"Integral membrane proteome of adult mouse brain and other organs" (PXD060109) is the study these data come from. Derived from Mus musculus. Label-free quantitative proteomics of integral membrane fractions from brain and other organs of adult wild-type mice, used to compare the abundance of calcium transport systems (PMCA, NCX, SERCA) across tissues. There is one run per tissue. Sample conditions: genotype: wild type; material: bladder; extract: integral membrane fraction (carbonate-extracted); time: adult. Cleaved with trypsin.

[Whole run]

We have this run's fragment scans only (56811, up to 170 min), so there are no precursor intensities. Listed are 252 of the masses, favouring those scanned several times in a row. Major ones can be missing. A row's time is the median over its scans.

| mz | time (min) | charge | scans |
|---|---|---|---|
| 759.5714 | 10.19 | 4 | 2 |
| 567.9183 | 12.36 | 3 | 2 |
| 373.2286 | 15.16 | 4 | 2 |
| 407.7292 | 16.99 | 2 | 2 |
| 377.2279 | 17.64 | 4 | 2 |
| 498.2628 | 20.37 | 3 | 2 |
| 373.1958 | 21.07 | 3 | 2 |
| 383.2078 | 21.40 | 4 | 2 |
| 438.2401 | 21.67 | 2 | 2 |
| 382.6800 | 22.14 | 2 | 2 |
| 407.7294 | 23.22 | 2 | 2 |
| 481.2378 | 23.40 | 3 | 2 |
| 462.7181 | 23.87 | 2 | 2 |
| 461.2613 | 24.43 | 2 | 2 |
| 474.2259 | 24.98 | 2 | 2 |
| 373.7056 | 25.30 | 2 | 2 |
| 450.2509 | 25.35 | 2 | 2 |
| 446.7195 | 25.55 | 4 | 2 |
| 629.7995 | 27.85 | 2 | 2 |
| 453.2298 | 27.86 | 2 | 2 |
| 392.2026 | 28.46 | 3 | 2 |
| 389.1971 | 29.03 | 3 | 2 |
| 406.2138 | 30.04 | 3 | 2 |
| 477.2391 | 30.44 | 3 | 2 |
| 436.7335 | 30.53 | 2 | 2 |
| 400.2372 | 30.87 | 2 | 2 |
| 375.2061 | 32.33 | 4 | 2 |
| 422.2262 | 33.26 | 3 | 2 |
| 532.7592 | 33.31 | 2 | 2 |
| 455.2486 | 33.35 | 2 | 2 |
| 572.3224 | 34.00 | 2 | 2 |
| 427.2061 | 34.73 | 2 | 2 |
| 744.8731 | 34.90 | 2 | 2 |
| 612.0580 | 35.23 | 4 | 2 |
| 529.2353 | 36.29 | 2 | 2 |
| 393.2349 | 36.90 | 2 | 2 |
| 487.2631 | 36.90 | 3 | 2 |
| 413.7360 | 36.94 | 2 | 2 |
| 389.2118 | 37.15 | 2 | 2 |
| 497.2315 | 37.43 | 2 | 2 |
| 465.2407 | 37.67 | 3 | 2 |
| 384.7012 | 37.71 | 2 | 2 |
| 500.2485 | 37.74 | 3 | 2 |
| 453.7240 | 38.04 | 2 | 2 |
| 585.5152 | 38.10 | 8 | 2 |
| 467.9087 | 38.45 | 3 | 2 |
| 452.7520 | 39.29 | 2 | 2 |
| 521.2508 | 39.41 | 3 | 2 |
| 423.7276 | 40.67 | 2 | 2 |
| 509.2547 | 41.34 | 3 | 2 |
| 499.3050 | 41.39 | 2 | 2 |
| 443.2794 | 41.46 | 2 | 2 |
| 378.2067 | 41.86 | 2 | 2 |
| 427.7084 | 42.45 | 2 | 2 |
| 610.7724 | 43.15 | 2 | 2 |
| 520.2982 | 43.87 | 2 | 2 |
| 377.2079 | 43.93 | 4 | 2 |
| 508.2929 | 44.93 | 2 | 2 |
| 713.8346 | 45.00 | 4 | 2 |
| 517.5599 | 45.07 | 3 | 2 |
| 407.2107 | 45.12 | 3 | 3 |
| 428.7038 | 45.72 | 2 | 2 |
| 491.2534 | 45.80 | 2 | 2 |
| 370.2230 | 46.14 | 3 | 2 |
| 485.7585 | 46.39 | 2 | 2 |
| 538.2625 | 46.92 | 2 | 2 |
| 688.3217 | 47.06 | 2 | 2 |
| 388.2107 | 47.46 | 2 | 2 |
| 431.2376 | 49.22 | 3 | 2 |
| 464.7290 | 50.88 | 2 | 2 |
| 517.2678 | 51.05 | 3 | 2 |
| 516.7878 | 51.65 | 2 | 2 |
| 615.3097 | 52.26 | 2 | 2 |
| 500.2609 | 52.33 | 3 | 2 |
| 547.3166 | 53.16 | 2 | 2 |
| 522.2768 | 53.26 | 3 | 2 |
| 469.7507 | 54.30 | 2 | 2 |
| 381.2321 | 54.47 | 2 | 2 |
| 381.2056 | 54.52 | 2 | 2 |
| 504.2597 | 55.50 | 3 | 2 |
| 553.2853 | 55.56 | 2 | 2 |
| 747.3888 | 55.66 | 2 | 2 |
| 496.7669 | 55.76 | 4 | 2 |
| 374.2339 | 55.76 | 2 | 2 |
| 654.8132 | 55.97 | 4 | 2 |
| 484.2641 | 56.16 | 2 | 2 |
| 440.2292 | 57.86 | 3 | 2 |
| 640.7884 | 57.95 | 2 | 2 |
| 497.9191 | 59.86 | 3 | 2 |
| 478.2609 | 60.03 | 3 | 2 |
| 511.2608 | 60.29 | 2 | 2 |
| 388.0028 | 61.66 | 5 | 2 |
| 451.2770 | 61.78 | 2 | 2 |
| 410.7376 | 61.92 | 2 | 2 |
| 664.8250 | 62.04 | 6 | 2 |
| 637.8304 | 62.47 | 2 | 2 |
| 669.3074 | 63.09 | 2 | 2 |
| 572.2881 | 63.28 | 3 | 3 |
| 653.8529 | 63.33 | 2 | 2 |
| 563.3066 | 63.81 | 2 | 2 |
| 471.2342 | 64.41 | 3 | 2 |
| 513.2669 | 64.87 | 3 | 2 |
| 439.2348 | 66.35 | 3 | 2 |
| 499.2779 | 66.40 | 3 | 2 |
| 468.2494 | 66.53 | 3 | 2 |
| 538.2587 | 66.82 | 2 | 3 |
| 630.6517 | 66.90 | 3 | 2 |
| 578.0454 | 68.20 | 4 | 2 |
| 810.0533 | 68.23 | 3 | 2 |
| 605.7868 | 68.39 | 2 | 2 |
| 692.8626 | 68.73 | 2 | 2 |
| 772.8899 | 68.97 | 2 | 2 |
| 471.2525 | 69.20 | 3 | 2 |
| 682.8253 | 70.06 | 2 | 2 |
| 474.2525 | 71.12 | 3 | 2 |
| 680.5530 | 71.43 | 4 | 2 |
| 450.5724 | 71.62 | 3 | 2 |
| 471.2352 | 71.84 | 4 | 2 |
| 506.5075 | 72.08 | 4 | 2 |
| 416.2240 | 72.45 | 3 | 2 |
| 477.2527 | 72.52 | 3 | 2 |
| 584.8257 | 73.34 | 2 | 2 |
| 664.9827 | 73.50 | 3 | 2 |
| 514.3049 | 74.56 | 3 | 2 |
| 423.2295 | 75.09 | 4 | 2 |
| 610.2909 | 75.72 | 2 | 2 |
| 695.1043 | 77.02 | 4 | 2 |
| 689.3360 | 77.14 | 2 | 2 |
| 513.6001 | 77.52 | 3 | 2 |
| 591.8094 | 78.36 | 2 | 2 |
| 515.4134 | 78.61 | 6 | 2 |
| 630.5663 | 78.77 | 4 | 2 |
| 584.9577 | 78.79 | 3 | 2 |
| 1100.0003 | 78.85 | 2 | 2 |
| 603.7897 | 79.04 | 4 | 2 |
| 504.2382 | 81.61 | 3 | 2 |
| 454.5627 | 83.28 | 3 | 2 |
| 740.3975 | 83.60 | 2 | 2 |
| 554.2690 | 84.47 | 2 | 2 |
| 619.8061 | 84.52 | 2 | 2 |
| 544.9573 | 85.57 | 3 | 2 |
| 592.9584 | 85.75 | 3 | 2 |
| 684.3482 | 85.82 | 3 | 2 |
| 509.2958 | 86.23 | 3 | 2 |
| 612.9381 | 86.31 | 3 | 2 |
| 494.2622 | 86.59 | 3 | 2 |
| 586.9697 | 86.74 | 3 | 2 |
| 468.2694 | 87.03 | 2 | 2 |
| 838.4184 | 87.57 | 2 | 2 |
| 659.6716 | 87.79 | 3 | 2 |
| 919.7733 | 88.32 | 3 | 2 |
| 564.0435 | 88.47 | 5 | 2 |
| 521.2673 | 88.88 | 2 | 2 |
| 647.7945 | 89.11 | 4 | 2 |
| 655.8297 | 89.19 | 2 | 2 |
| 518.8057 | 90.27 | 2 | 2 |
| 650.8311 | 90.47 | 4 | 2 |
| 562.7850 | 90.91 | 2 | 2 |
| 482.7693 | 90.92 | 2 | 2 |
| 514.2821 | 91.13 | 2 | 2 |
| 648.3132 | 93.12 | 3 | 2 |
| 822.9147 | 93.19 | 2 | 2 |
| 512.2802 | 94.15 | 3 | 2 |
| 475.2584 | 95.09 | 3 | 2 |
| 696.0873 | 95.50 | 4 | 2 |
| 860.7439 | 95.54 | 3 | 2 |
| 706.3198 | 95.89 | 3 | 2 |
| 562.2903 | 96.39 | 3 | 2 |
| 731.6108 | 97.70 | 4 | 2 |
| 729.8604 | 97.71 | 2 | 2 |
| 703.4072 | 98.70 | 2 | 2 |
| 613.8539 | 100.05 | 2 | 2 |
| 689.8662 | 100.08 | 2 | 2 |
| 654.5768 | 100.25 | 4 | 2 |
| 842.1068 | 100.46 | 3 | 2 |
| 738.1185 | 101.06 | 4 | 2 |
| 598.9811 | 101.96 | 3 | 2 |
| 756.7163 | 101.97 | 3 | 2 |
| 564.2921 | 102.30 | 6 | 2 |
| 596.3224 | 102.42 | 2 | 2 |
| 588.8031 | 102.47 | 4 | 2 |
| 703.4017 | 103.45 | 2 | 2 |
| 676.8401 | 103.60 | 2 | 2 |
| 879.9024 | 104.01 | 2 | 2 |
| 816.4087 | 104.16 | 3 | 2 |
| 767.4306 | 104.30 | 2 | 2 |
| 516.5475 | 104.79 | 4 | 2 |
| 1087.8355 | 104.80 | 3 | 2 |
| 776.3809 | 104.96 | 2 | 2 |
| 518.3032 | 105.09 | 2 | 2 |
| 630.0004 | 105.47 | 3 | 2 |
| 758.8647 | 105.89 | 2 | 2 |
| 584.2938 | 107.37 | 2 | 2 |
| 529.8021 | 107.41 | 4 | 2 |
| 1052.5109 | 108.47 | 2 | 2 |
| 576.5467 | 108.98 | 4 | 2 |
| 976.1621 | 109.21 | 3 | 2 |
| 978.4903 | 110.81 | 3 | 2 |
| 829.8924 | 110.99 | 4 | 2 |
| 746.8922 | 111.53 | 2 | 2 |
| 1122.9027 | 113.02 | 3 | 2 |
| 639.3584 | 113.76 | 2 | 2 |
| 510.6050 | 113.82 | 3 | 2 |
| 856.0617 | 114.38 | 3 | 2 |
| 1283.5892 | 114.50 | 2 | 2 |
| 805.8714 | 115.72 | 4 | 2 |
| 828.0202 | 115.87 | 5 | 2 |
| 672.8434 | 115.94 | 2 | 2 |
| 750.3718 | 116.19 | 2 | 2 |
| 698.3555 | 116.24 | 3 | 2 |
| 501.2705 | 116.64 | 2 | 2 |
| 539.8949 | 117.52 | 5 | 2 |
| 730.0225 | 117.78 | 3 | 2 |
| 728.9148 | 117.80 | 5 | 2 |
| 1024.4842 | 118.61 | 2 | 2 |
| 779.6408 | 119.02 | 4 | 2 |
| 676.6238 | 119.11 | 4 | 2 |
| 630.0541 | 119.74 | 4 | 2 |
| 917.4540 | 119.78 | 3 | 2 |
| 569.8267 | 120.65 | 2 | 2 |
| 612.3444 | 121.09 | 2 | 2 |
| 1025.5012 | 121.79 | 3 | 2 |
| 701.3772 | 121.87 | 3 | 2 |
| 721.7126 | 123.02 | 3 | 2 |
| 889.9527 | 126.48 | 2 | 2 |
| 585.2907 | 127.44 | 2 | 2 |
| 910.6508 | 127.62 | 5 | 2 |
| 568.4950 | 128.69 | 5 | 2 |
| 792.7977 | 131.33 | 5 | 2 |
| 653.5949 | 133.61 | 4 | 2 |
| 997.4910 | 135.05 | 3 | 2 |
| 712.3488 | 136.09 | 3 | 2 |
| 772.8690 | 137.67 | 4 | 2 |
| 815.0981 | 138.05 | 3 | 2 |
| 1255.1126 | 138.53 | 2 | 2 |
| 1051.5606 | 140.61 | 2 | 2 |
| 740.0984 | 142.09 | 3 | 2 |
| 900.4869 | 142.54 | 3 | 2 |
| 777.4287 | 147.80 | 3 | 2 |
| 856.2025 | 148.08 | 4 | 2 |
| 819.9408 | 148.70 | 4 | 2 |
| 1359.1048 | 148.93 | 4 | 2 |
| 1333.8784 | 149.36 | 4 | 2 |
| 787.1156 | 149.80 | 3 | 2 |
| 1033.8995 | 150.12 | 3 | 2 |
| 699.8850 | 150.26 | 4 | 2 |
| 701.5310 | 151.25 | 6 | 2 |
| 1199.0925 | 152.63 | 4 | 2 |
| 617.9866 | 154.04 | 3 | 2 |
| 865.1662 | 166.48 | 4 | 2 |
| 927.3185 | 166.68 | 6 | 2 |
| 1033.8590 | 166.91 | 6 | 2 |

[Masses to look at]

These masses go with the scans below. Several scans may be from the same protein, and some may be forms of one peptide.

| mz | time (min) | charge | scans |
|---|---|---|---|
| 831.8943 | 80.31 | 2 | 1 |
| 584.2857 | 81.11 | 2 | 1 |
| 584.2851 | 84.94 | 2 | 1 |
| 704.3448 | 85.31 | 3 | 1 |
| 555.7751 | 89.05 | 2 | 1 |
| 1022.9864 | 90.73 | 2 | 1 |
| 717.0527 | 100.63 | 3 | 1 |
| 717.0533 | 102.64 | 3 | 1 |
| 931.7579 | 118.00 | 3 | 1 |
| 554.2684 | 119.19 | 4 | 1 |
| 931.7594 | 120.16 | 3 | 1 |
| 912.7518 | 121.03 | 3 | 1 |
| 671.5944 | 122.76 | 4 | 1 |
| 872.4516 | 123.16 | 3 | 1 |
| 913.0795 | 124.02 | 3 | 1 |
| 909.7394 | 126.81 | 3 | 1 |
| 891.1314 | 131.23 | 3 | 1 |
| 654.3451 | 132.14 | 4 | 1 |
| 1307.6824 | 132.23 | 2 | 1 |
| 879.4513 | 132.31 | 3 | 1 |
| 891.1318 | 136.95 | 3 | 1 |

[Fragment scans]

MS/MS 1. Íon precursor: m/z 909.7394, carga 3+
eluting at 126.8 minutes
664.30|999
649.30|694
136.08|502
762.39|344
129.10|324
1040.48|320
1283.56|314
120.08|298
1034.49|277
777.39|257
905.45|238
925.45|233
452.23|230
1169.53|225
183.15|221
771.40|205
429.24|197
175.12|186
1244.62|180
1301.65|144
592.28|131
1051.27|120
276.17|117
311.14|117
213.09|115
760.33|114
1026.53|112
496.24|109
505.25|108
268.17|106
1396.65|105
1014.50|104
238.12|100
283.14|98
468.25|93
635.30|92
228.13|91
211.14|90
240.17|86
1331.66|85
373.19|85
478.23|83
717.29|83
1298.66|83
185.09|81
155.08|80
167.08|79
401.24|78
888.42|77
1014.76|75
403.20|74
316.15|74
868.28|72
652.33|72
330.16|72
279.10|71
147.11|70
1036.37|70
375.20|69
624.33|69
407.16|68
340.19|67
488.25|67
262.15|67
Leading candidate: YFYDQC[Trioxidation]PAVAGYGPIEQLPDYNR, good
Protein: Cytochrome b-c1 complex subunit 1, mitochondrial (Uqcrc1, Q9CZ13)
Peaks accounted for: imm(F) = 120.08, imm(Y) = 136.08, y1 = 175.12, int. VAG = 228.13, int. PAV = 268.17, a2 = 283.14, b2 = 311.14, int. PIE = 340.19, int. YDQ = 407.16, y3 = 452.23, int. PIEQ = 468.25, y5 = 664.30, b5 = 717.29, y6 = 777.39, b6 = 868.28, y7-NH3 = 888.42, y7 = 905.45, y8 = 1034.49, b8 = 1036.37, y10 = 1244.62, y11 = 1301.65

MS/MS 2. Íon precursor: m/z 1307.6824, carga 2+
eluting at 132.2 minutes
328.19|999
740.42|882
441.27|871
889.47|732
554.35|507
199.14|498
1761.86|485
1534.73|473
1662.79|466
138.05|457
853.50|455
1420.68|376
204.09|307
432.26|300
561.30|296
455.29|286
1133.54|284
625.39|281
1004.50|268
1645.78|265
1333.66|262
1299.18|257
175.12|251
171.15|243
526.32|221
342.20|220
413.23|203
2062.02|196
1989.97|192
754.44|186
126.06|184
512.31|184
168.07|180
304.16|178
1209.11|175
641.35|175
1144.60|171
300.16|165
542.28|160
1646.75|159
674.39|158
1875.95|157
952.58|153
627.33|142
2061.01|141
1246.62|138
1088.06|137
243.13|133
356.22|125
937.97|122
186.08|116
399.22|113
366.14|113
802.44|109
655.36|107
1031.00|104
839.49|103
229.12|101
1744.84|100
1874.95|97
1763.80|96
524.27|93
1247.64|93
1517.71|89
Leading candidate: VVELLADIVQNSSLEDSQIEKER, firm
Protein: Cytochrome b-c1 complex subunit 1, mitochondrial (Uqcrc1, Q9CZ13)
Peaks accounted for: a2 = 171.15, y1 = 175.12, b2 = 199.14, int. VE = 229.12, int. EL = 243.13, int. LAD = 300.16, y2 = 304.16, b3 = 328.19, int. VEL = 342.20, int. ELL = 356.22, int. ADIV = 399.22, y3 = 432.26, b4 = 441.27, int. VELL = 455.29, b5 = 554.35, y4 = 561.30, b6 = 625.39, y5 = 674.39, b7 = 740.42, y6 = 802.44, b8 = 853.50, y7 = 889.47, y16²⁺ = 937.97, b9 = 952.58, y8 = 1004.50, y18²⁺ = 1031.00, y9 = 1133.54, y10 = 1246.62, p-NH3²⁺ = 1299.18, y11 = 1333.66, y12 = 1420.68, y13-NH3 = 1517.71, y13 = 1534.73, y14 = 1662.79, y15-NH3 = 1744.84, y15 = 1761.86, y16 = 1874.95, y16+i = 1875.95, y17 = 1989.97, y18 = 2061.01, y18+i = 2062.02

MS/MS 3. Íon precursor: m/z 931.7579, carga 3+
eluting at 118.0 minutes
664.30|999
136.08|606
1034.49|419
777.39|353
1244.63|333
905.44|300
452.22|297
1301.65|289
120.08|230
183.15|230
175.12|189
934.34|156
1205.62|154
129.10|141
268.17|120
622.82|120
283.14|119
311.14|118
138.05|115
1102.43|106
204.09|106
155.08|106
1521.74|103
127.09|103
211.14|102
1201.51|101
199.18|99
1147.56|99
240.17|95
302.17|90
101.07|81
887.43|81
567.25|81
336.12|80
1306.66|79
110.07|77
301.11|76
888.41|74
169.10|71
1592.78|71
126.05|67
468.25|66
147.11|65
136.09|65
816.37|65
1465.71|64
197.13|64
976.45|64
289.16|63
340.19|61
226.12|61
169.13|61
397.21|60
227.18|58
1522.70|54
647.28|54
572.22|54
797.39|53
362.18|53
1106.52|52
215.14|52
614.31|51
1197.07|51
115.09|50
Against scan 1, the neutral mass is about 66.06 Da heavier. Shared peaks include scan 1's y1, y3, y5, y6, y7, y8, y10 and y11. Shifted by that mass: scan 1's b6 to 934.34, b8 to 1102.43.
Leading candidate: YFYD[Carbamidomethyl]QC[Carbamidomethyl]PAVAGYGPIEQLPDYNR, fair; else [Carbamidomethyl]-YFYDQC[Carbamidomethyl]PAVAGYGPIEQLPDYNR, speculative
Same sequence; the site is what is uncertain.
Protein: Cytochrome b-c1 complex subunit 1, mitochondrial (Uqcrc1, Q9CZ13), if the peptide is right
Peaks accounted for under the best match: imm(Q) = 101.07, imm(F) = 120.08, int. GP-CO = 127.09, imm(Y) = 136.08, int. GP = 155.08, int. PA = 169.10, y1 = 175.12, int. PI-CO = 183.15, int. PI = 211.14, int. PAV = 268.17, a2 = 283.14, y2 = 289.16, int. D[Carbamidomethyl]Q = 301.11, b2 = 311.14, int. YD[Carbamidomethyl] = 336.12, int. PIE = 340.19, y3 = 452.22, int. PIEQ = 468.25, y4 = 567.25, y10-NH3²⁺ = 614.31, y10²⁺ = 622.82, y5-NH3 = 647.28, y5 = 664.30, y6 = 777.39, y7-H2O = 887.43, y7-NH3 = 888.41, y7 = 905.44, b6 = 934.34, y8 = 1034.49, b8 = 1102.43, y9 = 1147.56, b9 = 1201.51, y10 = 1244.63, y11 = 1301.65, y13 = 1521.74, y14 = 1592.78

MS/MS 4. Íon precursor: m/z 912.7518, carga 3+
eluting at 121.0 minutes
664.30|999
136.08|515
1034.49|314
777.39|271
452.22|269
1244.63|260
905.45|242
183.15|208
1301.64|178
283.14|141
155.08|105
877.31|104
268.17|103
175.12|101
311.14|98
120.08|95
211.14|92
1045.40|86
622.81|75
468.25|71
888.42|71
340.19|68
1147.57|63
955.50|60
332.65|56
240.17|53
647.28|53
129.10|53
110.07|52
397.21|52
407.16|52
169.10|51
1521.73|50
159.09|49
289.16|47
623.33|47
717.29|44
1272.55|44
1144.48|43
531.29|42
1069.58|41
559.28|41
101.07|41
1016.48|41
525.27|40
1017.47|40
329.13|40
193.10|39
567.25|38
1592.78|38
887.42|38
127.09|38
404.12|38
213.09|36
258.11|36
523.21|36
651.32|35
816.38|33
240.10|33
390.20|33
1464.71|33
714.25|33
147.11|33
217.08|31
Compared with scan 1, this peptide measures about 9.04 Da heavier. Recurring here: scan 1's y1, y3, y5, y6, y7, y8, y10 and y11. Shifted by that mass: scan 1's b6 to 877.31, b8 to 1045.40.
Leading candidate: YFYDQC[Carbamidomethyl]PAVAGYGPIEQLPDYNR, firm
Protein: Cytochrome b-c1 complex subunit 1, mitochondrial (Uqcrc1, Q9CZ13)
Peaks accounted for: imm(Q) = 101.07, imm(F) = 120.08, int. GP-CO = 127.09, imm(Y) = 136.08, int. GP = 155.08, int. PA = 169.10, y1 = 175.12, int. PI-CO = 183.15, int. PI = 211.14, int. PD = 213.09, int. EQ-H2O = 240.10, int. EQ = 258.11, int. PAV = 268.17, a2 = 283.14, y2 = 289.16, b2 = 311.14, int. C[Carbamidomethyl]PA = 329.13, y5²⁺ = 332.65, int. PIE = 340.19, int. GPIE = 397.21, int. DQC[Carbamidomethyl] = 404.12, int. YDQ = 407.16, y3 = 452.22, int. PIEQ = 468.25, int. PAVAGY = 559.28, y4 = 567.25, y10²⁺ = 622.81, y5-NH3 = 647.28, y11²⁺ = 651.32, y5 = 664.30, b5 = 717.29, y6 = 777.39, b6 = 877.31, y7-H2O = 887.42, y7-NH3 = 888.42, y7 = 905.45, y8-H2O = 1016.48, y8-NH3 = 1017.47, y8 = 1034.49, b8 = 1045.40, b9 = 1144.48, y9 = 1147.57, y10 = 1244.63, b11 = 1272.55, y11 = 1301.64, y12 = 1464.71, y13 = 1521.73, y14 = 1592.78

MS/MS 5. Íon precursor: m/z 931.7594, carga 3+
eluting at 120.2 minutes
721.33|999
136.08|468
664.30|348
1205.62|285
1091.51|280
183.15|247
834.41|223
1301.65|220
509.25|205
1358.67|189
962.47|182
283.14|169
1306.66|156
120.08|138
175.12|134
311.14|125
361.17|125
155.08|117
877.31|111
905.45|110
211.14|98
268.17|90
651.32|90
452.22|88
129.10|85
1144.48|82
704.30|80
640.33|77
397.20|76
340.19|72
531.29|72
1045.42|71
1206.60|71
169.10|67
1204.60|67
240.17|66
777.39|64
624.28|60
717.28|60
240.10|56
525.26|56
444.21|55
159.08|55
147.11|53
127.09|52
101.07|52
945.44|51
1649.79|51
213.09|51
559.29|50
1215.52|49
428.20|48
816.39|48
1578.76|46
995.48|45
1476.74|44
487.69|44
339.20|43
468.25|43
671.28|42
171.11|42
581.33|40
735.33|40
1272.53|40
Against scan 4, this peptide measures about 57.02 Da heavier. Shared peaks include scan 4's b2, b5, b6, b8, b9, b11, y1 and y3. Moved by the same mass, divided by the ion's charge: scan 4's y4 to 624.28, y5 to 721.33, y5²⁺ to 361.17, y6 to 834.41, y7 to 962.47.
Leading candidate: YFYDQC[Carbamidomethyl]PAVAGYGPIEQLPD[Carbamidomethyl]YNR, fair
Protein: Cytochrome b-c1 complex subunit 1, mitochondrial (Uqcrc1, Q9CZ13), if the peptide is right
Peaks accounted for: imm(Q) = 101.07, imm(F) = 120.08, int. GP-CO = 127.09, imm(Y) = 136.08, int. GP = 155.08, int. PA = 169.10, int. AV = 171.11, y1 = 175.12, int. PI-CO = 183.15, int. PI = 211.14, int. PAV = 268.17, a2 = 283.14, b2 = 311.14, int. QLP = 339.20, int. PIE = 340.19, y5²⁺ = 361.17, int. GPIE = 397.20, int. C[Carbamidomethyl]PAV = 428.20, y3 = 452.22, int. PIEQ = 468.25, int. PAVAGY = 559.29, int. PIEQL = 581.33, y4 = 624.28, y10²⁺ = 651.32, y5-NH3 = 704.30, b5 = 717.28, y5 = 721.33, y6-H2O = 816.39, y6 = 834.41, b6 = 877.31, y7-NH3 = 945.44, y7 = 962.47, b8 = 1045.42, y8 = 1091.51, b9 = 1144.48, y9 = 1204.60, b10 = 1215.52, b11 = 1272.53, y10 = 1301.65, y11 = 1358.67, y13 = 1578.76, y14 = 1649.79

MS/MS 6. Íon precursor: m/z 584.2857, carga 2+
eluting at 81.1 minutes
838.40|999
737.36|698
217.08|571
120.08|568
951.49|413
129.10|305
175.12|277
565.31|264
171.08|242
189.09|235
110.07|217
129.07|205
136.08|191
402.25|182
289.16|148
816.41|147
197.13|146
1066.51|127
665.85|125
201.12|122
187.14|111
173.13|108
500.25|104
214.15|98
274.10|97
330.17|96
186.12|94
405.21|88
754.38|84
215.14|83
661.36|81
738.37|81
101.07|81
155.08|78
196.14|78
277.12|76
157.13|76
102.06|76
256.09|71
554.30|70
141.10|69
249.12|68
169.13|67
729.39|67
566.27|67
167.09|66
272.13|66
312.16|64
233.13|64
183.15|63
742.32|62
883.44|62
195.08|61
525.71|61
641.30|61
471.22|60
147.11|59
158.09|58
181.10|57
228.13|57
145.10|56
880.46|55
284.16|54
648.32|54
Leading candidate: TDLTD[Carbamidomethyl]YLNR, good
Protein: Cytochrome b-c1 complex subunit 1, mitochondrial (Uqcrc1, Q9CZ13)
Peaks accounted for: imm(Y) = 136.08, y1-NH3 = 158.09, y1 = 175.12, int. LT-CO = 187.14, a2 = 189.09, int. LT-H2O = 197.13, int. LT = 215.14, b2 = 217.08, int. LN = 228.13, int. TD[Carbamidomethyl]-H2O = 256.09, y2-NH3 = 272.13, int. TD[Carbamidomethyl] = 274.10, y2 = 289.16, b3-H2O = 312.16, b3 = 330.17, y3 = 402.25, y4 = 565.31, y5 = 737.36, y6 = 838.40, y7 = 951.49, y8 = 1066.51

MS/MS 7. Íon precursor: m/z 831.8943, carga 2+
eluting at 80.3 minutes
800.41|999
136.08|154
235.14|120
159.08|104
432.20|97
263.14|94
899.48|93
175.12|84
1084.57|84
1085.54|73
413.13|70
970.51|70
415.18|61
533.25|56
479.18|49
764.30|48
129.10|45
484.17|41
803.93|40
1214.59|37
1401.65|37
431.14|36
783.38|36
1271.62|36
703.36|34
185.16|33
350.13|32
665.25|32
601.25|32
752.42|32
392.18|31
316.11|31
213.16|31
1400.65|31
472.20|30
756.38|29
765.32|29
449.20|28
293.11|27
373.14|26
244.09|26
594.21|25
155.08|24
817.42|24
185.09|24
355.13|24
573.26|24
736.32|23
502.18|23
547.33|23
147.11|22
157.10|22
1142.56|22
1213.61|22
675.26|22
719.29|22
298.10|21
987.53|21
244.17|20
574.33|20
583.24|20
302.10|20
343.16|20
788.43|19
Leading candidate: VYE[Carbamidomethyl]EDAVPGLTPC[Carbamidomethyl]R, tentative; else VYEE[Carbamidomethyl]DAVPGLTPC[Carbamidomethyl]R, speculative; else VYEED[Carbamidomethyl]AVPGLTPC[Carbamidomethyl]R, speculative
Same sequence; the site is what is uncertain.
Protein: Cytochrome b-c1 complex subunit 1, mitochondrial (Uqcrc1, Q9CZ13), if the peptide is right
Peaks accounted for under the best match: imm(Y) = 136.08, int. PG = 155.08, y1 = 175.12, a2 = 235.14, b2 = 263.14, int. E[Carbamidomethyl]E-H2O = 298.10, int. E[Carbamidomethyl]E = 316.11, int. YE[Carbamidomethyl] = 350.13, int. E[Carbamidomethyl]ED-H2O = 413.13, y3-NH3 = 415.18, int. E[Carbamidomethyl]ED = 431.14, y3 = 432.20, b3 = 449.20, int. YE[Carbamidomethyl]E = 479.18, int. E[Carbamidomethyl]EDA = 502.18, y4 = 533.25, int. YE[Carbamidomethyl]ED = 594.21, b5-H2O = 675.26, b6 = 764.30, y7-NH3 = 783.38, y7 = 800.41, y8 = 899.48, y9 = 970.51, y10 = 1085.54, y11 = 1214.59, y12 = 1400.65, y12+i = 1401.65

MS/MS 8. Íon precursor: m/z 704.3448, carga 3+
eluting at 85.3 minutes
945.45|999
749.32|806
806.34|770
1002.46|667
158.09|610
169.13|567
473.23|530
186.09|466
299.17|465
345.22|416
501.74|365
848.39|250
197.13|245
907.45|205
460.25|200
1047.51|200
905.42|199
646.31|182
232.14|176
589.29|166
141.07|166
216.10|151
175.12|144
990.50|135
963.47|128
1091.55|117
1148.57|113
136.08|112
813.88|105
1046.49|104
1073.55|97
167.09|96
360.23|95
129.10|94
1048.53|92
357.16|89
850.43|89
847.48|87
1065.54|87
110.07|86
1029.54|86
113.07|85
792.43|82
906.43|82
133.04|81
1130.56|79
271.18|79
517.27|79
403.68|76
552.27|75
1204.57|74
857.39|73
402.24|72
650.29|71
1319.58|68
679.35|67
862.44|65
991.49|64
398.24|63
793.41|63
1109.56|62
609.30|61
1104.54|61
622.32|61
Leading candidate: NALVSH[Carbamidomethyl]LDGTTPVC[Carbamidomethyl]EDIGR, fair
Protein: Cytochrome b-c1 complex subunit 1, mitochondrial (Uqcrc1, Q9CZ13), if the peptide is right
Peaks accounted for: imm(H) = 110.07, imm(C(cam)) = 133.04, a2 = 158.09, int. PV-CO = 169.13, y1 = 175.12, b2 = 186.09, int. PV = 197.13, y2 = 232.14, a3 = 271.18, b3 = 299.17, y3 = 345.22, int. PVC[Carbamidomethyl] = 357.16, b4 = 398.24, y4 = 460.25, y8²⁺ = 473.23, y5 = 589.29, b6 = 679.35, y6 = 749.32, b7 = 792.43, y14²⁺ = 813.88, y7 = 848.39, y15²⁺ = 857.39, b8 = 907.45, y8 = 945.45, y17²⁺ = 963.47, y9 = 1046.49, b10-H2O = 1047.51, b10 = 1065.54, b11-H2O = 1148.57, y11 = 1204.57, y12 = 1319.58

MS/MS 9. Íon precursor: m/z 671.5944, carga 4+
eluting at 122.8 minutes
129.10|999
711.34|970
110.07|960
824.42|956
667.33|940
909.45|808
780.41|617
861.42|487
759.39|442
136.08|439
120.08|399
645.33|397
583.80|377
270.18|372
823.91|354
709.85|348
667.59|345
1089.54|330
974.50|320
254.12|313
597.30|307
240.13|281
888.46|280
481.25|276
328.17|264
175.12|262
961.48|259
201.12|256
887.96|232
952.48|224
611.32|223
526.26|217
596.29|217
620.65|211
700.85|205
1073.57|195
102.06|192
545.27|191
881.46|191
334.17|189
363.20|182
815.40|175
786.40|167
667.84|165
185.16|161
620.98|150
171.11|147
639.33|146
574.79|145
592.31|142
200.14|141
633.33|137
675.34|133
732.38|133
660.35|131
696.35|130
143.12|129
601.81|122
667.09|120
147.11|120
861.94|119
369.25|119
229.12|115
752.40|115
Leading candidate: [Carbamidomethyl]-NRPGNALEKEVESIGAHLNAYSTR, tentative
Protein: Cytochrome b-c1 complex subunit 1, mitochondrial (Uqcrc1, Q9CZ13), if the peptide is right
Peaks accounted for: imm(E) = 102.06, imm(H) = 110.07, imm(Y) = 136.08, int. IG-CO = 143.12, int. IG = 171.11, y1 = 175.12, int. SI = 201.12, int. EV = 229.12, b2 = 328.17, b6²⁺ = 334.17, y3 = 363.20, y8²⁺ = 481.25, y4 = 526.26, y10²⁺ = 545.27, b10-H2O²⁺ = 574.79, b10²⁺ = 583.80, y16³⁺ = 592.31, b5 = 596.29, y5 = 597.30, y11²⁺ = 601.81, b17³⁺ = 620.65, b11²⁺ = 633.33, a6 = 639.33, y12²⁺ = 645.33, p-H2O⁴⁺ = 667.09, b6 = 667.33, b19³⁺ = 696.35, y13-H2O²⁺ = 700.85, y13²⁺ = 709.85, y6 = 711.34, y14²⁺ = 759.39, b7 = 780.41, y15-NH3²⁺ = 815.40, y15²⁺ = 823.91, y7 = 824.42, b16²⁺ = 861.94, a8 = 881.46, y16²⁺ = 887.96, y16²⁺+i = 888.46, b8 = 909.45, y17²⁺ = 952.48, y8 = 961.48, y10 = 1089.54

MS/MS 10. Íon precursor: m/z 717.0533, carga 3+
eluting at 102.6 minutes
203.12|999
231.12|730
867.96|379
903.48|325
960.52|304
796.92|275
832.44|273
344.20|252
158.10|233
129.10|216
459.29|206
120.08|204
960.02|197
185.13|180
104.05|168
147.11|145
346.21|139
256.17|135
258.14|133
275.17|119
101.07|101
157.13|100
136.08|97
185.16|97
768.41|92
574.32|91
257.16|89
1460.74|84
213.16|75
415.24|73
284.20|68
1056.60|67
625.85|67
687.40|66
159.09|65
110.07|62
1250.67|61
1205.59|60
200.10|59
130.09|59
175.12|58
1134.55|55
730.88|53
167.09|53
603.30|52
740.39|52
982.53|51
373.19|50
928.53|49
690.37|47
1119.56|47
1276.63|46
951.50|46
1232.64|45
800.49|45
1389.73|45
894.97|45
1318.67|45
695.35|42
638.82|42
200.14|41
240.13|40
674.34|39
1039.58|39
Leading candidate: MVLAAAGGVEH[Carbamidomethyl]QQLLDLAQK, good
Protein: Cytochrome b-c1 complex subunit 1, mitochondrial (Uqcrc1, Q9CZ13)
Peaks accounted for: imm(Q) = 101.07, imm(M) = 104.05, imm(H) = 110.07, y1-H2O = 129.10, y1-NH3 = 130.09, y1 = 147.11, int. LA-CO = 157.13, int. LA = 185.13, int. VL-CO = 185.16, int. AQ = 200.10, a2 = 203.12, int. VL = 213.16, b2 = 231.12, int. LAA = 256.17, y2-H2O = 257.16, y2-NH3 = 258.14, y2 = 275.17, int. VLA = 284.20, b3 = 344.20, y3 = 346.21, b4 = 415.24, y4 = 459.29, y5 = 574.32, y10²⁺ = 625.85, y6 = 687.40, y11²⁺ = 690.37, y13²⁺ = 768.41, y14²⁺ = 796.92, y7 = 800.49, y15²⁺ = 832.44, y16²⁺ = 867.96, y17-NH3²⁺ = 894.97, y17²⁺ = 903.48, y18-NH3²⁺ = 951.50, y18²⁺ = 960.02, y18²⁺+i = 960.52, y9-NH3 = 1039.58, y9 = 1056.60

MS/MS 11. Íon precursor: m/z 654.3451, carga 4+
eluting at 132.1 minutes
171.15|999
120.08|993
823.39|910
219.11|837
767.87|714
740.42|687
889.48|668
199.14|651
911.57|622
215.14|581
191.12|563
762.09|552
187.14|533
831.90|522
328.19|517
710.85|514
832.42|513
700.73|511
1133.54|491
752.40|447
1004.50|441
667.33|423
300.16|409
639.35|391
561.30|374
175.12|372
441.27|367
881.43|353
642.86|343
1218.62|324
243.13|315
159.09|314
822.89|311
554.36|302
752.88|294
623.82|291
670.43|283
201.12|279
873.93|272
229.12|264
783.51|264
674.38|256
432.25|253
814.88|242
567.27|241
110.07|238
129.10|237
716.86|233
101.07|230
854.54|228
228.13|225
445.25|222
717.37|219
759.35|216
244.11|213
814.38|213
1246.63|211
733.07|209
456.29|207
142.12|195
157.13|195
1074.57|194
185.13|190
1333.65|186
The same neutral mass as scan 2, in a different charge state and at about the same time. Shared peaks include scan 2's y3, y4, y5, y7, y8, y9, y10 and y11.
Leading candidate: VVELLADIVQNSSLEDSQIEKER, firm
Protein: Cytochrome b-c1 complex subunit 1, mitochondrial (Uqcrc1, Q9CZ13)
Peaks accounted for: imm(Q) = 101.07, int. LA-CO = 157.13, a2 = 171.15, y1 = 175.12, int. LA = 185.13, b2 = 199.14, int. SL = 201.12, int. EL-CO = 215.14, int. VQ = 228.13, int. VE = 229.12, int. EL = 243.13, int. LAD = 300.16, b3 = 328.19, y3 = 432.25, b4 = 441.27, b5 = 554.36, y4 = 561.30, y9²⁺ = 567.27, y10²⁺ = 623.82, y11²⁺ = 667.33, y5 = 674.38, y12²⁺ = 710.85, b7 = 740.42, y13-NH3²⁺ = 759.35, y13²⁺ = 767.87, y14-H2O²⁺ = 822.89, y14-NH3²⁺ = 823.39, y14²⁺ = 831.90, y15²⁺ = 881.43, y7 = 889.48, y8 = 1004.50, y9 = 1133.54, y10 = 1246.63, y11 = 1333.65

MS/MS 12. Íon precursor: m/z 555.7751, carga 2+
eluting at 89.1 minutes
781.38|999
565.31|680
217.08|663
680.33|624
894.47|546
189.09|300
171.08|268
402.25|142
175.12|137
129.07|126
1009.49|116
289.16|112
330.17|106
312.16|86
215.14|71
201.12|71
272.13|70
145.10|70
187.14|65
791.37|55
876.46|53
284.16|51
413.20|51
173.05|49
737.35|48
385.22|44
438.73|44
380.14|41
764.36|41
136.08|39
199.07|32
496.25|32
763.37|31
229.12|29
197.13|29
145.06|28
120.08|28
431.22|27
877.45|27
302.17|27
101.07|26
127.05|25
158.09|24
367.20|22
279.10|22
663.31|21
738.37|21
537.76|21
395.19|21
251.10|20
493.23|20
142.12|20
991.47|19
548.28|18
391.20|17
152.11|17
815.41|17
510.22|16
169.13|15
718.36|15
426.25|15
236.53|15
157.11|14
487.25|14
Relative to scan 6, the neutral mass is about 57.02 Da lighter. Recurring here: scan 6's b2, b3, y1, y2, y3 and y4. Shifted by that mass: that scan's y5 to 680.33, y6 to 781.38, y7 to 894.47, y8 to 1009.49.
Leading candidate: TDLTDYLNR, firm
Protein: Cytochrome b-c1 complex subunit 1, mitochondrial (Uqcrc1, Q9CZ13)
Peaks accounted for: imm(Y) = 136.08, y1-H2O = 157.11, y1-NH3 = 158.09, y1 = 175.12, int. LT-CO = 187.14, a2 = 189.09, int. LT-H2O = 197.13, b2-H2O = 199.07, int. DL-CO = 201.12, int. LT = 215.14, b2 = 217.08, int. DL = 229.12, int. DY-CO = 251.10, y2-NH3 = 272.13, int. DY = 279.10, y2 = 289.16, a3 = 302.17, b3-H2O = 312.16, b3 = 330.17, int. TDY = 380.14, y3-NH3 = 385.22, y6²⁺ = 391.20, y3 = 402.25, b4-H2O = 413.20, b4 = 431.22, y7-H2O²⁺ = 438.73, int. LTDY = 493.23, y8-H2O²⁺ = 496.25, y4-NH3 = 548.28, y4 = 565.31, y5-NH3 = 663.31, y5 = 680.33, y6-H2O = 763.37, y6-NH3 = 764.36, y6 = 781.38, y7-H2O = 876.46, y7-NH3 = 877.45, y7 = 894.47, y8 = 1009.49

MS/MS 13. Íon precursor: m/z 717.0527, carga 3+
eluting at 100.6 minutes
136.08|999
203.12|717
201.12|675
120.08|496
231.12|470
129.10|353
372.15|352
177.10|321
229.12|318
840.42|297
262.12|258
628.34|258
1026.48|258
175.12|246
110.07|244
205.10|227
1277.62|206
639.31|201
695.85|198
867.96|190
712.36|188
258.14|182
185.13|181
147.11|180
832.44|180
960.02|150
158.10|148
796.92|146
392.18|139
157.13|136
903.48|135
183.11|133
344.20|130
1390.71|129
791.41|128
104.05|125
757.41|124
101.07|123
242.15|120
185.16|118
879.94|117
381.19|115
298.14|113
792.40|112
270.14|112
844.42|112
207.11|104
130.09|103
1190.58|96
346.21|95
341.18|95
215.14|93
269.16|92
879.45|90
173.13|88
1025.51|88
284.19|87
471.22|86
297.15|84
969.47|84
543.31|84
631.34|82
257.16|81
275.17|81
Leading candidate: MVLAAAGGVEHQQLLD[Carbamidomethyl]LAQK, speculative
Protein: Cytochrome b-c1 complex subunit 1, mitochondrial (Uqcrc1, Q9CZ13), if the peptide is right
Peaks accounted for: imm(Q) = 101.07, imm(M) = 104.05, imm(H) = 110.07, y1-H2O = 129.10, y1-NH3 = 130.09, y1 = 147.11, a2 = 203.12, b2 = 231.12, y2-H2O = 257.16, y2-NH3 = 258.14, y2 = 275.17, int. VLA = 284.19, b3 = 344.20, y3 = 346.21, y5 = 631.34, y14²⁺ = 796.92, y15²⁺ = 832.44, y16²⁺ = 867.96, y17²⁺ = 903.48, y18²⁺ = 960.02

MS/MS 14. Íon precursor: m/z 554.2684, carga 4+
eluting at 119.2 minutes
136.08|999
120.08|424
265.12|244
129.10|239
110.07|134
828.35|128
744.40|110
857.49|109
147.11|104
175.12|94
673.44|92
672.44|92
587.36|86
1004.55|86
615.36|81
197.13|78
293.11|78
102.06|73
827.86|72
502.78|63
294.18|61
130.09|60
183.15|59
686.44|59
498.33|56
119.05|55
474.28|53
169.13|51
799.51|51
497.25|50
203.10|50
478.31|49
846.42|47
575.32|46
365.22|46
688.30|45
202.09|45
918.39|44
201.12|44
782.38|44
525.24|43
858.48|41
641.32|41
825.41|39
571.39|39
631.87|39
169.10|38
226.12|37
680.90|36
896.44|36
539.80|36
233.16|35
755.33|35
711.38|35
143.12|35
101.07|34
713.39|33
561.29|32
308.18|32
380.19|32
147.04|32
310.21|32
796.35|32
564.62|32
Leading candidate: YETEKNN[Ammonia-loss]GAGYFLEHLAFK, speculative; else YETEKN[Ammonia-loss]NGAGYFLEHLAFK, speculative
Same sequence; the site is what is uncertain.
Protein: Cytochrome b-c1 complex subunit 1, mitochondrial (Uqcrc1, Q9CZ13), if the peptide is right
Peaks accounted for under the best match: imm(E) = 102.06, imm(H) = 110.07, imm(F) = 120.08, y1-H2O = 129.10, y1-NH3 = 130.09, imm(Y) = 136.08, y1 = 147.11, a2 = 265.12, b2 = 293.11, y2 = 294.18, y5²⁺ = 308.18, y3 = 365.22, int. LEH = 380.19, y4 = 478.31, y8²⁺ = 502.78, y15³⁺ = 564.62, y5 = 615.36, y17³⁺ = 641.32, y6 = 744.40, y14²⁺ = 782.38, y15²⁺ = 846.42, y7 = 857.49, y8 = 1004.55

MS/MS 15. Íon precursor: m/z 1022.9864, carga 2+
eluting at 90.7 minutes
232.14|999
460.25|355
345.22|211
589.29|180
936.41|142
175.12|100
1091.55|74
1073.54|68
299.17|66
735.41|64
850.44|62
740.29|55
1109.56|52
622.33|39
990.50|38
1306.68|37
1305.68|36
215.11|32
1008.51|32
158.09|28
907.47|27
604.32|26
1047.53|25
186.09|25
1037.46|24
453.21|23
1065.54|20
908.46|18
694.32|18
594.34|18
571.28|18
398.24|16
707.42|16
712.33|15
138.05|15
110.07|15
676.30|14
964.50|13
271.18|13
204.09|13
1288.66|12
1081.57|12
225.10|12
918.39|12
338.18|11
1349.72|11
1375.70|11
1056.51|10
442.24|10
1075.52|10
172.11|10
Leading candidate: NALVSHLDGTTPVC[Trioxidation]EDIGR, good
Protein: Cytochrome b-c1 complex subunit 1, mitochondrial (Uqcrc1, Q9CZ13)
Peaks accounted for: imm(H) = 110.07, a2 = 158.09, y1 = 175.12, b2 = 186.09, y2-NH3 = 215.11, int. SH = 225.10, y2 = 232.14, a3 = 271.18, b3 = 299.17, int. SHL = 338.18, y3 = 345.22, b4 = 398.24, y4-H2O = 442.24, int. SHLD = 453.21, y4 = 460.25, y5-H2O = 571.28, y5 = 589.29, b6-H2O = 604.32, b6 = 622.33, a7 = 707.42, b7 = 735.41, y6 = 740.29, b8 = 850.44, b9 = 907.47, y8-H2O = 918.39, y8 = 936.41, b10-H2O = 990.50, b10 = 1008.51, y9 = 1037.46, a11 = 1081.57, b11-H2O = 1091.55, b11 = 1109.56, b13 = 1305.68, b13+i = 1306.68

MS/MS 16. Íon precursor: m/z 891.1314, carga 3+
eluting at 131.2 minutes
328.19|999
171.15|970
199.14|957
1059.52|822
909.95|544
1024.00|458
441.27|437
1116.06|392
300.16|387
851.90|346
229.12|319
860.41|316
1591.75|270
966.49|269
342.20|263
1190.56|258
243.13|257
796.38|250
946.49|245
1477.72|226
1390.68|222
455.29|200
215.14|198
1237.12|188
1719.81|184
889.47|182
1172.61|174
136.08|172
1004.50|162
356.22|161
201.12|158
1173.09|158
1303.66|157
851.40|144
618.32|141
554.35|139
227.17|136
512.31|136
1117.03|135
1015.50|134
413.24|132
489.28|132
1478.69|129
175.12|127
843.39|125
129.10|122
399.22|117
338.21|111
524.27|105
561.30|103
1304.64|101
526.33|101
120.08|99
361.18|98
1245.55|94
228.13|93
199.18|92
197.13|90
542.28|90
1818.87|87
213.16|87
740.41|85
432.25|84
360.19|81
Leading candidate: VVELLADIVQNSSLE[Carbamidomethyl]DSQIEKER, tentative; else VVELLADIVQNSSLEDSQIEKE[Carbamidomethyl]R, speculative
Same sequence; the site is what is uncertain.
Protein: Cytochrome b-c1 complex subunit 1, mitochondrial (Uqcrc1, Q9CZ13), if the peptide is right
Peaks accounted for under the best match: a2 = 171.15, y1 = 175.12, b2 = 199.14, int. LL-CO = 199.18, int. SL = 201.12, int. IV = 213.16, int. EL-CO = 215.14, int. LL = 227.17, int. VQ = 228.13, int. VE = 229.12, int. EL = 243.13, int. LE[Carbamidomethyl] = 300.16, b3 = 328.19, int. ELL-H2O = 338.21, int. VEL = 342.20, int. ELL = 356.22, int. ADIV = 399.22, int. LLAD = 413.24, y3 = 432.25, b4 = 441.27, int. VELL = 455.29, b5 = 554.35, y4 = 561.30, b7 = 740.41, y13²⁺ = 796.38, y14-H2O²⁺ = 851.40, y14-NH3²⁺ = 851.90, y14²⁺ = 860.41, y7 = 889.47, y15²⁺ = 909.95, y16²⁺ = 966.49, y8 = 1004.50, y17-NH3²⁺ = 1015.50, y17²⁺ = 1024.00, y18²⁺ = 1059.52, y19²⁺ = 1116.06, y20²⁺ = 1172.61, y9 = 1190.56, y21²⁺ = 1237.12, y10 = 1303.66, y11 = 1390.68, y12 = 1477.72, y13 = 1591.75, y14 = 1719.81, y15 = 1818.87

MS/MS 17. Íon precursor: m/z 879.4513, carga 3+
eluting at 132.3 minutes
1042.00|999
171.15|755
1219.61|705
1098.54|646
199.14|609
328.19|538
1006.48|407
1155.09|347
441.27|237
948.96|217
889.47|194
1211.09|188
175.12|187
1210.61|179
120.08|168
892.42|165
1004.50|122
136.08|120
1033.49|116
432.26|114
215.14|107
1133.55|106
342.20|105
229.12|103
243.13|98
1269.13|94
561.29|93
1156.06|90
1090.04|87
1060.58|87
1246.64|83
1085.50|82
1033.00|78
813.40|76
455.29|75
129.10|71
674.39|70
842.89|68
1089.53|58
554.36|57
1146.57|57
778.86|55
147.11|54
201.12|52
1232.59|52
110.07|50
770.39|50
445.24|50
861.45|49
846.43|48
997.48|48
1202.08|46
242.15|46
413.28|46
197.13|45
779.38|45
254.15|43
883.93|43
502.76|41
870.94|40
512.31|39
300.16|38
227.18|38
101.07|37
Leading candidate: none found

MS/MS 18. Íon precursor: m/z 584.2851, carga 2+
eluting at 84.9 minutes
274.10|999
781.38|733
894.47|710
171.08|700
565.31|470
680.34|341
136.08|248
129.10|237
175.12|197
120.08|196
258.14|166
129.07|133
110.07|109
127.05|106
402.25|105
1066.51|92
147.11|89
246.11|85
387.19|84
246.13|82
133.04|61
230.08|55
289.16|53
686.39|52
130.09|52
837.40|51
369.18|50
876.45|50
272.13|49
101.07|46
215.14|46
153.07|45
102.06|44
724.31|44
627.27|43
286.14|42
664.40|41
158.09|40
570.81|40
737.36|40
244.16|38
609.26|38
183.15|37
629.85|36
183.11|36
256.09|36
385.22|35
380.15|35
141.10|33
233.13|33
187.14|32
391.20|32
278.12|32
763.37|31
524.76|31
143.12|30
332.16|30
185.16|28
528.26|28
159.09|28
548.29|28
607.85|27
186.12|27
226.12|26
Same precursor as scan 6, but 4 min later. A modification may sit on another residue here, which would move the fragments between the two sites. Recurring here: scan 6's y1, y2, y3, y4 and y8.
Leading candidate: TD[Carbamidomethyl]LTDYLNR, good
Protein: Cytochrome b-c1 complex subunit 1, mitochondrial (Uqcrc1, Q9CZ13)
Peaks accounted for: imm(Y) = 136.08, y1-NH3 = 158.09, y1 = 175.12, int. LT-CO = 187.14, int. LT = 215.14, a2 = 246.11, b2-H2O = 256.09, int. D[Carbamidomethyl]L-CO = 258.14, y2-NH3 = 272.13, b2 = 274.10, int. D[Carbamidomethyl]L = 286.14, y2 = 289.16, b3-H2O = 369.18, int. TDY = 380.15, y3-NH3 = 385.22, b3 = 387.19, y3 = 402.25, y8-H2O²⁺ = 524.76, y4-NH3 = 548.29, y4 = 565.31, y5 = 680.34, y6-H2O = 763.37, y6 = 781.38, y7-H2O = 876.45, y7 = 894.47, y8 = 1066.51

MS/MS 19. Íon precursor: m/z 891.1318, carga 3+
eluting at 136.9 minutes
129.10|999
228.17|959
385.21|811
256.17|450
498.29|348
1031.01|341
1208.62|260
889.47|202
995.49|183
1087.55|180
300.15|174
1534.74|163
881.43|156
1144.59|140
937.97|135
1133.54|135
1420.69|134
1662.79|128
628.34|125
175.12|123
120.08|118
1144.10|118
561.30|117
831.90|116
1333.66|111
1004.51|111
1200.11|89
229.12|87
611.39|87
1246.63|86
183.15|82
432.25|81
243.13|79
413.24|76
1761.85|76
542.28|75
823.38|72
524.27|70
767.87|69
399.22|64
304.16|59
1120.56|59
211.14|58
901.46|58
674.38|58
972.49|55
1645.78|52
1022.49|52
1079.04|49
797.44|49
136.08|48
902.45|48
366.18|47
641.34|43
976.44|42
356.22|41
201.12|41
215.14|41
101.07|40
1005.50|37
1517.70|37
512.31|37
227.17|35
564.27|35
Compared with scan 11, this peptide measures about 57.02 Da heavier. Recurring here: that scan's y7, y8, y9, y10, y11, y13²⁺, y14²⁺ and y15²⁺. Moved by the same mass: scan 11's b2 to 256.17, b3 to 385.21, b4 to 498.29, b7 to 797.44.
Leading candidate: [Carbamidomethyl]-VVELLADIVQNSSLEDSQIEKER, fair
Protein: Cytochrome b-c1 complex subunit 1, mitochondrial (Uqcrc1, Q9CZ13), if the peptide is right
Peaks accounted for: imm(Q) = 101.07, a1 = 129.10, y1 = 175.12, int. SL = 201.12, int. EL-CO = 215.14, int. LL = 227.17, a2 = 228.17, int. VE = 229.12, int. EL = 243.13, b2 = 256.17, int. LAD = 300.15, y2 = 304.16, int. ELL = 356.22, b3 = 385.21, int. ADIV = 399.22, int. LLAD = 413.24, y3 = 432.25, b4 = 498.29, y4 = 561.30, y5 = 674.38, y13²⁺ = 767.87, b7 = 797.44, y14-NH3²⁺ = 823.38, y14²⁺ = 831.90, y15²⁺ = 881.43, y7 = 889.47, y16²⁺ = 937.97, y17²⁺ = 995.49, y8 = 1004.51, y18-NH3²⁺ = 1022.49, y18²⁺ = 1031.01, y19-NH3²⁺ = 1079.04, y19²⁺ = 1087.55, y9 = 1133.54, y20²⁺ = 1144.10, y21-NH3²⁺ = 1200.11, y21²⁺ = 1208.62, y10 = 1246.63, y11 = 1333.66, y12 = 1420.69, y13-NH3 = 1517.70, y13 = 1534.74, y14-NH3 = 1645.78, y14 = 1662.79, y15 = 1761.85

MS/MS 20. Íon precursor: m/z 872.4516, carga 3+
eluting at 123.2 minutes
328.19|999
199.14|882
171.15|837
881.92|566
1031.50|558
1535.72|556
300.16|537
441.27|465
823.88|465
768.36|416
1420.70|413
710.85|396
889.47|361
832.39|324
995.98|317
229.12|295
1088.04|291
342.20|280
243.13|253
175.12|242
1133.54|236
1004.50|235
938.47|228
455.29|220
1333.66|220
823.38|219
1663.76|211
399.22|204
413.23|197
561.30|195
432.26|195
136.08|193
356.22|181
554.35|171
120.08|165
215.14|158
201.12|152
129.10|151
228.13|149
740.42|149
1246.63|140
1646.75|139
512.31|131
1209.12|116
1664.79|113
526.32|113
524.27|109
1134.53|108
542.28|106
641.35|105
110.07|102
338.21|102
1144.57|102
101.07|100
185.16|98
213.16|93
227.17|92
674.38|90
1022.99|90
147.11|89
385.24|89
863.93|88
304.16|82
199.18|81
Relative to scan 11, the neutral mass is about 0.98 Da heavier. Recurring here: that scan's y4, y5, y7, y8, y9, y10, y11 and y12²⁺. Shifted by that mass, divided by the ion's charge: scan 11's y13²⁺ to 768.36, y14²⁺ to 832.39, y15²⁺ to 881.92.
Leading candidate: VVELLADIVQN[Deamidated]SSLEDSQIEKER, firm
Protein: Cytochrome b-c1 complex subunit 1, mitochondrial (Uqcrc1, Q9CZ13)
Peaks accounted for: imm(Q) = 101.07, a2 = 171.15, y1 = 175.12, int. IV-CO = 185.16, b2 = 199.14, int. LL-CO = 199.18, int. SL = 201.12, int. IV = 213.16, int. EL-CO = 215.14, int. LL = 227.17, int. VQ = 228.13, int. VE = 229.12, int. EL = 243.13, int. LAD = 300.16, y2 = 304.16, b3 = 328.19, int. ELL-H2O = 338.21, int. VEL = 342.20, int. ELL = 356.22, int. ADIV = 399.22, y3 = 432.26, b4 = 441.27, int. VELL = 455.29, b5 = 554.35, y4 = 561.30, y5 = 674.38, y12²⁺ = 710.85, b7 = 740.42, y13²⁺ = 768.36, y14-H2O²⁺ = 823.38, y14-NH3²⁺ = 823.88, y14²⁺ = 832.39, y15²⁺ = 881.92, y7 = 889.47, y16²⁺ = 938.47, y17²⁺ = 995.98, y8 = 1004.50, y18-NH3²⁺ = 1022.99, y18²⁺ = 1031.50, y19²⁺ = 1088.04, y9 = 1133.54, y20²⁺ = 1144.57, y21²⁺ = 1209.12, y10 = 1246.63, y11 = 1333.66, y12 = 1420.70, y13 = 1535.72, y14-NH3 = 1646.75, y14 = 1663.76

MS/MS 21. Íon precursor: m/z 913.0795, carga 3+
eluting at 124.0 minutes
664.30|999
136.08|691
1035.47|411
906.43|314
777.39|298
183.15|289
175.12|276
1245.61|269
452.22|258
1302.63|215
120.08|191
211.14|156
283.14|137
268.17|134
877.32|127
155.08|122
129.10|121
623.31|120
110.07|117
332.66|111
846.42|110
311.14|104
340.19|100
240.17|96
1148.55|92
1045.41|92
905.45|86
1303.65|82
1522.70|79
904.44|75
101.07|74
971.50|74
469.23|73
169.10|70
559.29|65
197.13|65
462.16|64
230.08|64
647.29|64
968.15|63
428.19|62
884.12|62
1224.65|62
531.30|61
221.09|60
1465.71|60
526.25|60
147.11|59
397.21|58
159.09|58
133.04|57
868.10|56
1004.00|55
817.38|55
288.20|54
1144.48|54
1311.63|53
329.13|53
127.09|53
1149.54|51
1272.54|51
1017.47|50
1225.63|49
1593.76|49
Against scan 4, this peptide measures about 0.98 Da heavier. The peaks in common include that scan's b8, b9, b11, y1, y3, y5, y5²⁺ and y6. Shifted by that mass, divided by the ion's charge: that scan's y7 to 906.43, y8 to 1035.47, y9 to 1148.55, y10 to 1245.61, y10²⁺ to 623.31.
Leading candidate: YFYDQC[Carbamidomethyl]PAVAGYGPIEQ[Deamidated]LPDYNR, firm
Protein: Cytochrome b-c1 complex subunit 1, mitochondrial (Uqcrc1, Q9CZ13)
Peaks accounted for: imm(Q) = 101.07, imm(F) = 120.08, int. GP-CO = 127.09, imm(C(cam)) = 133.04, imm(Y) = 136.08, int. GP = 155.08, int. PA = 169.10, y1 = 175.12, int. PI-CO = 183.15, int. PI = 211.14, int. GY = 221.09, int. PAV = 268.17, a2 = 283.14, b2 = 311.14, int. C[Carbamidomethyl]PA = 329.13, y5²⁺ = 332.66, int. PIE = 340.19, int. GPIE = 397.21, int. C[Carbamidomethyl]PAV = 428.19, y3 = 452.22, int. PIEQ[Deamidated] = 469.23, int. PAVAGY = 559.29, y10²⁺ = 623.31, y5-NH3 = 647.29, y5 = 664.30, y6 = 777.39, b6 = 877.32, y7 = 906.43, y8-H2O = 1017.47, y8 = 1035.47, b8 = 1045.41, b9 = 1144.48, y9 = 1148.55, y10 = 1245.61, b11 = 1272.54, y11 = 1302.63, y12 = 1465.71, y13 = 1522.70, y14 = 1593.76

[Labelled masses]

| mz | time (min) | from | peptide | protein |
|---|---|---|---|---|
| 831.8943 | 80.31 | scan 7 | VYE[Carbamidomethyl]EDAVPGLTPC[Carbamidomethyl]R (only a guess) | Uqcrc1, if the peptide is right |
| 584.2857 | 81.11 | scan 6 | TDLTD[Carbamidomethyl]YLNR | Uqcrc1 |
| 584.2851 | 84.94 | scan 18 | TD[Carbamidomethyl]LTDYLNR | Uqcrc1 |
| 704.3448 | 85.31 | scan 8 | NALVSH[Carbamidomethyl]LDGTTPVC[Carbamidomethyl]EDIGR (uncertain) | Uqcrc1, if the peptide is right |
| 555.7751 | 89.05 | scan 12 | TDLTDYLNR | Uqcrc1 |
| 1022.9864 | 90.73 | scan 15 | NALVSHLDGTTPVC[Trioxidation]EDIGR | Uqcrc1 |
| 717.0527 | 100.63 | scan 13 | MVLAAAGGVEHQQLLD[Carbamidomethyl]LAQK (only a guess) | Uqcrc1, if the peptide is right |
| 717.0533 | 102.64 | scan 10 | MVLAAAGGVEH[Carbamidomethyl]QQLLDLAQK | Uqcrc1 |
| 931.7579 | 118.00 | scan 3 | YFYD[Carbamidomethyl]QC[Carbamidomethyl]PAVAGYGPIEQLPDYNR (uncertain) | Uqcrc1, if the peptide is right |
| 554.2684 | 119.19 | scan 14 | YETEKNN[Ammonia-loss]GAGYFLEHLAFK (only a guess) | Uqcrc1, if the peptide is right |
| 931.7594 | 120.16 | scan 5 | YFYDQC[Carbamidomethyl]PAVAGYGPIEQLPD[Carbamidomethyl]YNR (uncertain) | Uqcrc1, if the peptide is right |
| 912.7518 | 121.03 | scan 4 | YFYDQC[Carbamidomethyl]PAVAGYGPIEQLPDYNR | Uqcrc1 |
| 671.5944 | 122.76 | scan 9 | [Carbamidomethyl]-NRPGNALEKEVESIGAHLNAYSTR (uncertain) | Uqcrc1, if the peptide is right |
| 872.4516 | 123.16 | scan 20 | VVELLADIVQN[Deamidated]SSLEDSQIEKER | Uqcrc1 |
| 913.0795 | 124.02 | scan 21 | YFYDQC[Carbamidomethyl]PAVAGYGPIEQ[Deamidated]LPDYNR | Uqcrc1 |
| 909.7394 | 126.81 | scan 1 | YFYDQC[Trioxidation]PAVAGYGPIEQLPDYNR | Uqcrc1 |
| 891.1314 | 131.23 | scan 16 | VVELLADIVQNSSLE[Carbamidomethyl]DSQIEKER (only a guess) | Uqcrc1, if the peptide is right |
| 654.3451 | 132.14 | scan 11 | VVELLADIVQNSSLEDSQIEKER | Uqcrc1 |
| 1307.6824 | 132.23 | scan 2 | VVELLADIVQNSSLEDSQIEKER | Uqcrc1 |
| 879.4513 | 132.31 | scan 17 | unknown | - |
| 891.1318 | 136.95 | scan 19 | [Carbamidomethyl]-VVELLADIVQNSSLEDSQIEKER (uncertain) | Uqcrc1, if the peptide is right |

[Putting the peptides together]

- Scans 1, 2, 4, 6, 10, 11, 12, 15, 18, 20 and 21: 5 peptides of Cytochrome b-c1 complex subunit 1, mitochondrial (Uqcrc1, Q9CZ13). These scans cover residues 143-165, 214-222, 229-248, 397-415 and 448-470 of its 480 residues. Scans 3, 5, 7, 8, 9, 13, 14, 16 and 19 may belong here too.